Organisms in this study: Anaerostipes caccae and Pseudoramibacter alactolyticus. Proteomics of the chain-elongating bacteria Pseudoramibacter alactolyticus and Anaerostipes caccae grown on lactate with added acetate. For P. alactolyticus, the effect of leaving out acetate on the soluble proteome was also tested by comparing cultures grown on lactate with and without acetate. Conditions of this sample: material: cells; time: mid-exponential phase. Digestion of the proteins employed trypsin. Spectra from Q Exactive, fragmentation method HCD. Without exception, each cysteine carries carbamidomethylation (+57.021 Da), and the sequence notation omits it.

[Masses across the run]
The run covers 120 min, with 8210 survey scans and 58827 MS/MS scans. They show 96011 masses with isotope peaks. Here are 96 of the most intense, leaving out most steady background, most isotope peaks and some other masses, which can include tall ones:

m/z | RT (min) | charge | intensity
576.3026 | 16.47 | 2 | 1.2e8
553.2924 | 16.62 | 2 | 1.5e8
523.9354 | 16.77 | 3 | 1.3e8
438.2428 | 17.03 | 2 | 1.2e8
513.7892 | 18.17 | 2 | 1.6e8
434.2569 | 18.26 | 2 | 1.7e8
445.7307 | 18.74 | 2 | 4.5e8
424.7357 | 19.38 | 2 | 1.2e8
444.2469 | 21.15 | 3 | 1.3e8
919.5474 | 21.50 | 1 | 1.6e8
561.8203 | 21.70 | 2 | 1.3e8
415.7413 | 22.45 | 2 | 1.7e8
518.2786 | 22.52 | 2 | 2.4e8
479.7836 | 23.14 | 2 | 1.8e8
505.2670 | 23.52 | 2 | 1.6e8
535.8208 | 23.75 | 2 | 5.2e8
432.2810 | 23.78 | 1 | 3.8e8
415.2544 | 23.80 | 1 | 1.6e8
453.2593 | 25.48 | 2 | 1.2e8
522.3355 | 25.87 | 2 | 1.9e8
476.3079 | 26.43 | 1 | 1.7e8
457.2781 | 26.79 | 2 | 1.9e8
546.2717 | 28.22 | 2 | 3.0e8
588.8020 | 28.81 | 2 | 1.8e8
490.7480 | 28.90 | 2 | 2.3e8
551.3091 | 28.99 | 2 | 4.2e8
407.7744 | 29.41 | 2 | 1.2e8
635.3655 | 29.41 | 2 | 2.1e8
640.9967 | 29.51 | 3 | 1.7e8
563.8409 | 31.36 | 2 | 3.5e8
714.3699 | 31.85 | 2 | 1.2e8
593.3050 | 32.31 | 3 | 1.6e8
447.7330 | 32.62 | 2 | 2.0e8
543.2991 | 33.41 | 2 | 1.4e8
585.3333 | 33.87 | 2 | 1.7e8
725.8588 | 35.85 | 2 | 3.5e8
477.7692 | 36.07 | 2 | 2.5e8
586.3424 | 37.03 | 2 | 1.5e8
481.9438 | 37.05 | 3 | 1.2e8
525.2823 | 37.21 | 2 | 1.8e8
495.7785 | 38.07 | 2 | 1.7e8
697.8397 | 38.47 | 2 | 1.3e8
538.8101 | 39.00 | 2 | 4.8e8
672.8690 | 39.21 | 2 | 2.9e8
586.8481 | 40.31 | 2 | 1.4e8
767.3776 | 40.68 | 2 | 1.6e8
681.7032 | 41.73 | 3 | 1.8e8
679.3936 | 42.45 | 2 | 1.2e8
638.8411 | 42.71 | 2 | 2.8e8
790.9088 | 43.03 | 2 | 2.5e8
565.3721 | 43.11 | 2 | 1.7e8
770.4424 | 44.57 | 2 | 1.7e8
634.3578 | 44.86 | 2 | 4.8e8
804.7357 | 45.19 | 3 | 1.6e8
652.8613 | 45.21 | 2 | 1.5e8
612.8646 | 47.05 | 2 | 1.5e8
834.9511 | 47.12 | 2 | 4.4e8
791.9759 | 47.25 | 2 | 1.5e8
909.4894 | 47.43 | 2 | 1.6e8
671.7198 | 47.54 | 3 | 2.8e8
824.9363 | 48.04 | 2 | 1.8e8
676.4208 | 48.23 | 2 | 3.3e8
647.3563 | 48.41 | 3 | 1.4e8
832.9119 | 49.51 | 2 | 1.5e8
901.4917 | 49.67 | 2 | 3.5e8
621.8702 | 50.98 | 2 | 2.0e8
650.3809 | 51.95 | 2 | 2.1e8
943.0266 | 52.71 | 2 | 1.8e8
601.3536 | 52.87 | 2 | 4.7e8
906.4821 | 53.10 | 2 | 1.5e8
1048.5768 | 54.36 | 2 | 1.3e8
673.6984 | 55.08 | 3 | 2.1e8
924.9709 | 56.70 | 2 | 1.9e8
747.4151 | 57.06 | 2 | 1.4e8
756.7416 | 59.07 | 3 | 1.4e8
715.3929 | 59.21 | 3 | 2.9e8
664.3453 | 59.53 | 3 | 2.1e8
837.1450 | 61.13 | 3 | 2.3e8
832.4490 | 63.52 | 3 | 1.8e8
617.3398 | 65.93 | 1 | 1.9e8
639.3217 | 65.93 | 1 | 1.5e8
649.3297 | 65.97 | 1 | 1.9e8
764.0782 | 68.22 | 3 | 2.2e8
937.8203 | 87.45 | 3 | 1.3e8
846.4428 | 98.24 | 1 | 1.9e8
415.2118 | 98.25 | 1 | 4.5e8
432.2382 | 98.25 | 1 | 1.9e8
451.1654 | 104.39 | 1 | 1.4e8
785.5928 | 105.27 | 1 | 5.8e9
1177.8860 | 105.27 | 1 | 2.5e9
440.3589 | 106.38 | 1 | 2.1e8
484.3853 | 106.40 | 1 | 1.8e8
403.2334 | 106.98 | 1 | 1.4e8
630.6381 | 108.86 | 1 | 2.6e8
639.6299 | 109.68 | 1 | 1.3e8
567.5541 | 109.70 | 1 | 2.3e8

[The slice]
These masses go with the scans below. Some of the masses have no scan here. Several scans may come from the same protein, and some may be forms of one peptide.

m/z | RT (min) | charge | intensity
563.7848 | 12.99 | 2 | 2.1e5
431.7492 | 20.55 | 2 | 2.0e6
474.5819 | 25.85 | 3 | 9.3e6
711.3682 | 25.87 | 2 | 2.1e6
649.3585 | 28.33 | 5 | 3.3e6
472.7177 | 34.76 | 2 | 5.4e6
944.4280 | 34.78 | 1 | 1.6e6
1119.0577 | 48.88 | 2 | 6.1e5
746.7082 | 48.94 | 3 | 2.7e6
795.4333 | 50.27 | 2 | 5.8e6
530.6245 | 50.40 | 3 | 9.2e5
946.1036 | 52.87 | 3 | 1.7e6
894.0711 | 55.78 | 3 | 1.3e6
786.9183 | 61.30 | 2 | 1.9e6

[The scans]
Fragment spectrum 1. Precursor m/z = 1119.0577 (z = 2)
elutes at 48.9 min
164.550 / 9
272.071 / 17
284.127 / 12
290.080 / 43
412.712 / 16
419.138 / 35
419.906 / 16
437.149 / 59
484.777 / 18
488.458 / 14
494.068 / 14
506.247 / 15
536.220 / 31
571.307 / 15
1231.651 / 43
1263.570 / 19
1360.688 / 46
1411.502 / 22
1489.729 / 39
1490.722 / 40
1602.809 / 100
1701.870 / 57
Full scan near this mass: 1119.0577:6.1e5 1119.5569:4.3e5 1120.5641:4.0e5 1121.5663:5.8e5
Assignments: 1231.651: y12, 1360.688: y13, 1489.729: y14, 1602.809: y15, 1701.870: y16, 290.080: b2, 437.149: b3, 536.220: b4, 571.307: y5-H2O, 272.071: b2-H2O, 419.138: b3-H2O, 1490.722: y14 isotope
Rank 1: ECFVVLEEGADASKIEAEIK (0.90)
Source protein: Meso-diaminopimelate D-dehydrogenase (ANACAC_02722, B0MGK4, Anaerostipes caccae)

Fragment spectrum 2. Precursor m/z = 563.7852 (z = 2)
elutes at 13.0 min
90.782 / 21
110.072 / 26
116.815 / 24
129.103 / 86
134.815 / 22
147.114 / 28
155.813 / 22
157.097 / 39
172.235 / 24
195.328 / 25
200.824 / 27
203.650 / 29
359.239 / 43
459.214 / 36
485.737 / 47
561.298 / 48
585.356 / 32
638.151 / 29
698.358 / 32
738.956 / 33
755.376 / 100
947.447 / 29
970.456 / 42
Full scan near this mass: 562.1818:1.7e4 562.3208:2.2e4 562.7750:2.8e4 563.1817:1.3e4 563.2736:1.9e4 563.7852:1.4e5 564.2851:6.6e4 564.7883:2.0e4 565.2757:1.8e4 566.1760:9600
Assignments: 359.239: y3, 561.298: y5, 698.358: y6, 755.376: y7, 485.737: y9++, 157.097: b2, 129.103: a2, 110.072: Imm-H
Rank 1: GVSQGHSDAIR (0.99)
Source protein: Meso-diaminopimelate D-dehydrogenase (ANACAC_02722, B0MGK4, Anaerostipes caccae)

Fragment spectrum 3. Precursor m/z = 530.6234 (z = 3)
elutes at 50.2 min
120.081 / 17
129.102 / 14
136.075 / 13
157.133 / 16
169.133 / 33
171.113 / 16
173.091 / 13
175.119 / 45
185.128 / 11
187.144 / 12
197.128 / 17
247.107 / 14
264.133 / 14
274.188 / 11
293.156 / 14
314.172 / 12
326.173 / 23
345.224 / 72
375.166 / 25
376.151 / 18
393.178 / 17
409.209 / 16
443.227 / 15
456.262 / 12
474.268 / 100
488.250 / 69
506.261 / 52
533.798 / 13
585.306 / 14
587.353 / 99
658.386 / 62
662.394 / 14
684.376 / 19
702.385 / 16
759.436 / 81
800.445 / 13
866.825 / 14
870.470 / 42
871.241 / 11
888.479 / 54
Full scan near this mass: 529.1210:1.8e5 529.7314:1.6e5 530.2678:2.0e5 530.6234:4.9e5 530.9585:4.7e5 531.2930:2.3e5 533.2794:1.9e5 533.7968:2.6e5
Assignments: 175.119: y1, 274.188: y2, 345.224: y3, 474.268: y4, 587.353: y5, 658.386: y6, 759.436: y7, 888.479: y8, 393.178: b3, 506.261: b4, 702.385: b6, 456.262: y4-H2O, 870.470: y8-H2O, 533.798: y10-H2O++, 375.166: b3-H2O, 376.151: b3-NH3, 488.250: b4-H2O, 585.306: b5-H2O, 684.376: b6-H2O, 264.133: a2, 157.133: AL-CO internal, 169.133: PV-CO internal, 171.113: AV internal, 173.091: TA internal, 185.128: AL internal, 197.128: PV internal, 314.172: ALE internal, 326.173: PVE internal, 136.075: Imm-Y
Rank 1: QYTIPVETALEAVR (0.99)
Source protein: Meso-diaminopimelate D-dehydrogenase (ANACAC_02722, B0MGK4, Anaerostipes caccae)

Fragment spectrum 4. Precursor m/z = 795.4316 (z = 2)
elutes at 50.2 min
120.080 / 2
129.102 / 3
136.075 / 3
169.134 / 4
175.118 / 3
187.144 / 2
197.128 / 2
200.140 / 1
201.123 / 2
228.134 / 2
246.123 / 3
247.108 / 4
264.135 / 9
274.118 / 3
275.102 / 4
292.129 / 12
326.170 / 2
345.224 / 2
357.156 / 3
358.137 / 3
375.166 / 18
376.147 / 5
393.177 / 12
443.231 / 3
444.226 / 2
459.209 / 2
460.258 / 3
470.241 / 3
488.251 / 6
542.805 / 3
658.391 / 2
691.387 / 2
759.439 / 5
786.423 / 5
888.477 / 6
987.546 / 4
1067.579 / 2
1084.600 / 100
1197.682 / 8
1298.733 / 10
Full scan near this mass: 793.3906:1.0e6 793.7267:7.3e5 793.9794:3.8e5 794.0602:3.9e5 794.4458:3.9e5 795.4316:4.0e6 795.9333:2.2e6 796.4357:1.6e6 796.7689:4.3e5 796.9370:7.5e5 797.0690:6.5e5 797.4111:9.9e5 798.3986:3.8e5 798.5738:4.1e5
The same neutral mass as scan 3, at another charge and at about the same time. The peaks in common include scan 3's b3, y1, y3, y6, y7 and y8.
Assignments: 175.118: y1, 345.224: y3, 658.391: y6, 759.439: y7, 888.477: y8, 987.546: y9, 1084.600: y10, 542.805: y10++, 1197.682: y11, 1298.733: y12, 292.129: b2, 393.177: b3, 1067.579: y10-NH3, 274.118: b2-H2O, 275.102: b2-NH3, 375.166: b3-H2O, 376.147: b3-NH3, 488.251: b4-H2O, 264.135: a2, 786.423: prec-H2O++, 169.134: PV-CO internal, 197.128: PV internal, 326.170: PVE internal, 136.075: Imm-Y
Rank 1: QYTIPVETALEAVR (0.99)
Source protein: Meso-diaminopimelate D-dehydrogenase (ANACAC_02722, B0MGK4, Anaerostipes caccae)

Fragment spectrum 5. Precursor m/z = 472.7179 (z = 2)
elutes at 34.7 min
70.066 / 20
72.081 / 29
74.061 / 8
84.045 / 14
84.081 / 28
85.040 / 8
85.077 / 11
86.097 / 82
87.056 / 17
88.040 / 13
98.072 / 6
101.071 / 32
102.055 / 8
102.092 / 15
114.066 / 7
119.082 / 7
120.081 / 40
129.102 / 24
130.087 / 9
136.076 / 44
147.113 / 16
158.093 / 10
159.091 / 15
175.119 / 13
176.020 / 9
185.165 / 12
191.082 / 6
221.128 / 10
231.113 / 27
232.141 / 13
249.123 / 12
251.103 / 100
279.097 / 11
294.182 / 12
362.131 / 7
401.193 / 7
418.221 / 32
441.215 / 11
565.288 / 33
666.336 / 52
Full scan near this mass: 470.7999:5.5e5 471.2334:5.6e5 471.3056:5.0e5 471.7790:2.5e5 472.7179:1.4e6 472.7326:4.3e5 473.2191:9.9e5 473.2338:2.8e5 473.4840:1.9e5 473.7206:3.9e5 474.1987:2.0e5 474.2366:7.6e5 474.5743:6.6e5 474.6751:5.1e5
Assignments: 175.119: y1, 232.141: y2, 418.221: y3, 565.288: y4, 666.336: y5, 279.097: b2, 158.093: y1-NH3, 401.193: y3-NH3, 362.131: b3-H2O, 88.040: a1, 251.103: a2, 221.128: TF-CO internal, 231.113: TF-H2O internal, 249.123: TF internal, 74.061: Imm-T, 120.081: Imm-F, 136.076: Imm-Y, 159.091: Imm-W
Rank 1: DYTFWGR (0.99)
Source protein: Meso-diaminopimelate D-dehydrogenase (ANACAC_02722, B0MGK4, Anaerostipes caccae)

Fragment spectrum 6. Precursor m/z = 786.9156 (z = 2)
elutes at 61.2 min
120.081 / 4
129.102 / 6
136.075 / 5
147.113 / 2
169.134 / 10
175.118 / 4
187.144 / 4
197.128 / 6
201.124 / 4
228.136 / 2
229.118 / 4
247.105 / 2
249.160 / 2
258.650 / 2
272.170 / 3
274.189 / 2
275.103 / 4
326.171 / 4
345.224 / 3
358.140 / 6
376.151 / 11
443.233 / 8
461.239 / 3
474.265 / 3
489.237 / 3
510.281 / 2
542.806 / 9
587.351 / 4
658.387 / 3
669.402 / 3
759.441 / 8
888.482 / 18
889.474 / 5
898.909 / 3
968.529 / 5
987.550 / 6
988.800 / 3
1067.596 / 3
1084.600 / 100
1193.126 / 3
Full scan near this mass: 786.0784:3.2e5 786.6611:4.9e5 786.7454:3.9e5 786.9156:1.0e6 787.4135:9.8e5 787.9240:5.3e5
Relative to scan 3, this peptide measures about 17.03 Da lighter. The peaks in common include that scan's y1, y2, y3, y4, y5, y6, y7 and y8. Shifted by that mass: scan 3's b3 to 376.151, b4 to 489.237.
Assignments: 175.118: y1, 274.189: y2, 345.224: y3, 474.265: y4, 587.351: y5, 658.387: y6, 759.441: y7, 888.482: y8, 987.550: y9, 1084.600: y10, 542.806: y10++, 275.103: b2, 376.151: b3, 489.237: b4, 358.140: b3-H2O, 247.105: a2, 461.239: a4, 169.134: PV-CO internal, 197.128: PV internal, 201.124: VE-CO internal, 229.118: VE internal, 326.171: PVE internal, 136.075: Imm-Y
Rank 1: (pyro)-QYTIPVETALEAVR (0.99)
Source protein: Meso-diaminopimelate D-dehydrogenase (ANACAC_02722, B0MGK4, Anaerostipes caccae)

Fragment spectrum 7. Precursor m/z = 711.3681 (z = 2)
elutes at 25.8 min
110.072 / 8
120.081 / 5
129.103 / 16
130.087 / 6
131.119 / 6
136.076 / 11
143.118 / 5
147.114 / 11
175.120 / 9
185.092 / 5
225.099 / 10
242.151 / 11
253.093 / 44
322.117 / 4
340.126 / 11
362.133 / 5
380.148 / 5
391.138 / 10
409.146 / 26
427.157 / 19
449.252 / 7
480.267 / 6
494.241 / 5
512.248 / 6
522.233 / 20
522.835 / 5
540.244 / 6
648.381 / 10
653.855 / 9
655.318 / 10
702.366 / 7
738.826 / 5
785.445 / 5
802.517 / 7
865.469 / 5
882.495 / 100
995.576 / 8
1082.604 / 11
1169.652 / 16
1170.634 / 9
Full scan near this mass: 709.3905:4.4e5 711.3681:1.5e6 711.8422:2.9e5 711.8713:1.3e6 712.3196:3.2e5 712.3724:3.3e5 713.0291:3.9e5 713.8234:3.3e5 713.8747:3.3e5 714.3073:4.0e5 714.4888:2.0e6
Assignments: 175.120: y1, 648.381: y6, 785.445: y7, 882.495: y8, 995.576: y9, 1082.604: y10, 1169.652: y11, 653.855: y12++, 253.093: b2, 340.126: b3, 427.157: b4, 540.244: b5, 865.469: y8-NH3, 322.117: b3-H2O, 409.146: b4-H2O, 522.233: b5-H2O, 225.099: a2, 512.248: a5, 702.366: prec-H2O++, 110.072: Imm-H, 120.081: Imm-F
Rank 1: DHSSIPHGGFVLR (0.99)
Source protein: Meso-diaminopimelate D-dehydrogenase (ANACAC_02722, B0MGK4, Anaerostipes caccae)

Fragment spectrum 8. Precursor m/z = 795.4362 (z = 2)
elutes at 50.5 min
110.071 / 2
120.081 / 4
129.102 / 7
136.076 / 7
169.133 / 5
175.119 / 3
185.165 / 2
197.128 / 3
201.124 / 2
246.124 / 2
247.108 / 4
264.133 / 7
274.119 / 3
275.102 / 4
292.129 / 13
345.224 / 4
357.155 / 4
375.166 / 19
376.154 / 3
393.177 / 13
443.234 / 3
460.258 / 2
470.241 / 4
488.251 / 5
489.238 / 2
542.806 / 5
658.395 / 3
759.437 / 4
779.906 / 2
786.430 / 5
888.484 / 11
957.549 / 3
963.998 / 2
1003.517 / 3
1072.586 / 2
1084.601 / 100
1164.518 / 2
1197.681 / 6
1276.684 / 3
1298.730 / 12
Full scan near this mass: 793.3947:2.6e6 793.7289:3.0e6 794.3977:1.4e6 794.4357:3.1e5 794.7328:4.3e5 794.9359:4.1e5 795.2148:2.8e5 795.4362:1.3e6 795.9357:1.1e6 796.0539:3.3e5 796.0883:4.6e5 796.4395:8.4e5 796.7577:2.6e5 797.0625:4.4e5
Same precursor as scan 4 and at about the same time. Shared peaks include that scan's y3, y6, y7, y8, y10, y10++, y11 and y12.
Assignments: 175.119: y1, 345.224: y3, 658.395: y6, 759.437: y7, 888.484: y8, 1084.601: y10, 542.806: y10++, 1197.681: y11, 1298.730: y12, 292.129: b2, 393.177: b3, 1003.517: b9, 274.119: b2-H2O, 275.102: b2-NH3, 375.166: b3-H2O, 376.154: b3-NH3, 488.251: b4-H2O, 489.238: b4-NH3, 264.133: a2, 786.430: prec-H2O++, 169.133: PV-CO internal, 197.128: PV internal, 136.076: Imm-Y
Rank 1: QYTIPVETALEAVR (0.99)
Source protein: Meso-diaminopimelate D-dehydrogenase (ANACAC_02722, B0MGK4, Anaerostipes caccae)

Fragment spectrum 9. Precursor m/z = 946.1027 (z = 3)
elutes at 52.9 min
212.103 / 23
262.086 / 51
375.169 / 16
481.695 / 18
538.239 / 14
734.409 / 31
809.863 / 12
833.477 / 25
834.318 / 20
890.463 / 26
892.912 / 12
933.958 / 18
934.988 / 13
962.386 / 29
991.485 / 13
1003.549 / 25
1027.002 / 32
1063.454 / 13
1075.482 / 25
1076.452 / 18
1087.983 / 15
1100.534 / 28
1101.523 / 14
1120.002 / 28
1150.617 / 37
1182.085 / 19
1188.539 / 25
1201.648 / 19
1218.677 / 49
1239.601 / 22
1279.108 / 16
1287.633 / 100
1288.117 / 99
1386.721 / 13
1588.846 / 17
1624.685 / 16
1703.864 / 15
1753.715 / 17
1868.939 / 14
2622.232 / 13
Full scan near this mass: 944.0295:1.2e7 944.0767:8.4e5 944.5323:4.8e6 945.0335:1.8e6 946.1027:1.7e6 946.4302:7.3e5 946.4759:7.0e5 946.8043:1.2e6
Assignments: 890.463: y7, 1003.549: y8, 1150.617: y9, 1386.721: y11, 1588.846: y13, 1703.864: y14, 933.958: y15++, 991.485: y16++, 1027.002: y17++, 1100.534: y18++, 1182.085: y19++, 1239.601: y20++, 1288.117: y21++, 262.086: b2, 1279.108: y21-H2O++
Rank 1: NM(ox)PN(deam)YFADYDTTVHFISEEELKR (0.60); alternatively NM(ox)PNYFADYDTTVHFISEEELKR with an M+1 precursor (0.30)
Source protein: Meso-diaminopimelate D-dehydrogenase (ANACAC_02722, B0MGK4, Anaerostipes caccae)

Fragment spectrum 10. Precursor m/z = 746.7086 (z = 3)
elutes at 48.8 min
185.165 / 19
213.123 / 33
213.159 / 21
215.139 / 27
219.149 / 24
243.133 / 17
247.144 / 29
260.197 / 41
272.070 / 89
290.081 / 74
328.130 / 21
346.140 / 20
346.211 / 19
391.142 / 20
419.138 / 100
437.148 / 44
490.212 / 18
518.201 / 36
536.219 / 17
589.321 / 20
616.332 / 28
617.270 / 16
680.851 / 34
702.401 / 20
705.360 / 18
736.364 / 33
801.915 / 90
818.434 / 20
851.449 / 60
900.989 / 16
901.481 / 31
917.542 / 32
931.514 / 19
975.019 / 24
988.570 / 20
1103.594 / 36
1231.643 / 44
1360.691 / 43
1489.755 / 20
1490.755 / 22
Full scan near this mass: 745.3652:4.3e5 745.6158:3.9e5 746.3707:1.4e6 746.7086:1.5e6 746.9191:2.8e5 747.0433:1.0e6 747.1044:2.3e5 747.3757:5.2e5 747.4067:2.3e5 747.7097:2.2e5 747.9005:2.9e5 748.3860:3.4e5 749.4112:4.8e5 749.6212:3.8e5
Assignments: 260.197: y2, 589.321: y5, 702.401: y6, 917.542: y8, 988.570: y9, 1103.594: y10, 1231.643: y12, 616.332: y12++, 1360.691: y13, 680.851: y13++, 1489.755: y14, 801.915: y15++, 851.449: y16++, 900.989: y17++, 290.081: b2, 437.148: b3, 536.219: b4, 736.364: y14-H2O++, 272.070: b2-H2O, 419.138: b3-H2O, 518.201: b4-H2O, 617.270: b5-H2O, 185.165: VL-CO internal, 213.159: VL internal, 215.139: LE-CO internal, 219.149: FV-CO internal, 243.133: LE internal, 247.144: FV internal, 346.211: FVV internal, 1490.755: y14 isotope
Rank 1: ECFVVLEEGADASKIEAEIK with an M+1 precursor (0.99)
Source protein: Meso-diaminopimelate D-dehydrogenase (ANACAC_02722, B0MGK4, Anaerostipes caccae)

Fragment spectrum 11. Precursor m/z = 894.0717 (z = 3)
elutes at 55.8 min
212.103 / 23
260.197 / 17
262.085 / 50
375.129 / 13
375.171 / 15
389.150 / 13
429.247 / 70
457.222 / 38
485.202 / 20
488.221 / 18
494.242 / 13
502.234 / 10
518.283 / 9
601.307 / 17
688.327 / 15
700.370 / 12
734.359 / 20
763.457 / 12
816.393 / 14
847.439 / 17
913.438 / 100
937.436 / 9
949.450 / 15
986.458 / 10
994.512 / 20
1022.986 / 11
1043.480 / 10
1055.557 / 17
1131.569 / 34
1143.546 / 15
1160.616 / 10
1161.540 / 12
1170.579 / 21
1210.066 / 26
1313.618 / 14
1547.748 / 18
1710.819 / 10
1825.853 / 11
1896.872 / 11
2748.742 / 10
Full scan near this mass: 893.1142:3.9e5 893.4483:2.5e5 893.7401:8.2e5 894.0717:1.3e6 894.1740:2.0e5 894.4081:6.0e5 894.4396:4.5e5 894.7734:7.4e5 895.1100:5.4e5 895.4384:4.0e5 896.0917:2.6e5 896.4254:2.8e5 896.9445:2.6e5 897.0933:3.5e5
Assignments: 260.197: y2, 518.283: y4, 734.359: y6, 847.439: y7, 994.512: y8, 1131.569: y9, 1547.748: y13, 1710.819: y14, 1825.853: y15, 913.438: y15++, 1896.872: y16, 262.085: b2
Rank 1: NM(ox)PNYFADYDTTVHFISEEELK with an M+1 precursor (0.75); alternatively NM(ox)PN(deam)YFADYDTTVHFISEEELK (0.25)
Source protein: Meso-diaminopimelate D-dehydrogenase (ANACAC_02722, B0MGK4, Anaerostipes caccae)

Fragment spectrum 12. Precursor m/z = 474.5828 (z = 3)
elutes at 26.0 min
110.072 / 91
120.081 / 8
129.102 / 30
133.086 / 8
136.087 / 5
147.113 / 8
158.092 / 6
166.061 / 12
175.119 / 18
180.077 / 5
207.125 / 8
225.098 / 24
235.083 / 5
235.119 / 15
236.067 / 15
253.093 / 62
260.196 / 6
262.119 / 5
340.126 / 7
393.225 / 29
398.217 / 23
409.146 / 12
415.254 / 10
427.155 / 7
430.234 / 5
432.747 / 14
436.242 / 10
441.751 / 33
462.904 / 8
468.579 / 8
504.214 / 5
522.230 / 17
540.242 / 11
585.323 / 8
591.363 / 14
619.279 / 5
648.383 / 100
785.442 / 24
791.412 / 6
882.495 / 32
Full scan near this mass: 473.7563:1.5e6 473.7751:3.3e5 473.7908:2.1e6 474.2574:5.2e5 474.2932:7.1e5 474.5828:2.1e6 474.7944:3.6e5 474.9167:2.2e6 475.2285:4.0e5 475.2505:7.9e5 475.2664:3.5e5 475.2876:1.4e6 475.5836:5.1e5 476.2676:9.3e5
Same neutral mass as scan 7, in a different charge state and at about the same time. Recurring here: scan 7's b2, b3, b4, b5, y1, y6, y7 and y8.
Assignments: 175.119: y1, 591.363: y5, 648.383: y6, 785.442: y7, 393.225: y7++, 882.495: y8, 441.751: y8++, 585.323: y11++, 436.242: y12+++, 253.093: b2, 340.126: b3, 427.155: b4, 540.242: b5, 158.092: y1-NH3, 235.083: b2-H2O, 409.146: b4-H2O, 522.230: b5-H2O, 619.279: b6-H2O, 225.098: a2, 468.579: prec-H2O+++, 207.125: PH-CO internal, 235.119: PH internal, 262.119: GGF internal, 110.072: Imm-H, 120.081: Imm-F
Rank 1: DHSSIPHGGFVLR (0.99)
Source protein: Meso-diaminopimelate D-dehydrogenase (ANACAC_02722, B0MGK4, Anaerostipes caccae)

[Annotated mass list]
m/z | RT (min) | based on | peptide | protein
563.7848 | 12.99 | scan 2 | GVSQGHSDAIR | Meso-diaminopimelate D-dehydrogenase (B0MGK4)
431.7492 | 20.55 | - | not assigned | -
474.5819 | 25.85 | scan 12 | DHSSIPHGGFVLR | Meso-diaminopimelate D-dehydrogenase (B0MGK4)
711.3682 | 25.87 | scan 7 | DHSSIPHGGFVLR | Meso-diaminopimelate D-dehydrogenase (B0MGK4)
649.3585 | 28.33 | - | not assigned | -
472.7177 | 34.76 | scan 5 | DYTFWGR | Meso-diaminopimelate D-dehydrogenase (B0MGK4)
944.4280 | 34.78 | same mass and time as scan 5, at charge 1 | DYTFWGR | Meso-diaminopimelate D-dehydrogenase (B0MGK4)
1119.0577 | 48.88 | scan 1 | ECFVVLEEGADASKIEAEIK | Meso-diaminopimelate D-dehydrogenase (B0MGK4)
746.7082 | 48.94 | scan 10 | ECFVVLEEGADASKIEAEIK with an M+1 precursor | Meso-diaminopimelate D-dehydrogenase (B0MGK4)
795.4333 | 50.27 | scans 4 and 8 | QYTIPVETALEAVR | Meso-diaminopimelate D-dehydrogenase (B0MGK4)
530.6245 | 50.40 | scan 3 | QYTIPVETALEAVR | Meso-diaminopimelate D-dehydrogenase (B0MGK4)
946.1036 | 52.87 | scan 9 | NM(ox)PN(deam)YFADYDTTVHFISEEELKR (uncertain) | Meso-diaminopimelate D-dehydrogenase (B0MGK4)
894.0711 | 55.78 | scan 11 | NM(ox)PNYFADYDTTVHFISEEELK with an M+1 precursor (uncertain) | Meso-diaminopimelate D-dehydrogenase (B0MGK4)
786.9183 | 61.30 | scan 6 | (pyro)-QYTIPVETALEAVR | Meso-diaminopimelate D-dehydrogenase (B0MGK4)

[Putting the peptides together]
- Scans 1, 2, 3, 4, 5, 6, 7, 8, 9, 10, 11 and 12: 7 peptides of Meso-diaminopimelate D-dehydrogenase (ANACAC_02722, B0MGK4, Anaerostipes caccae). These scans cover residues 144-161, 171-184 and 200-255 of its 328 residues.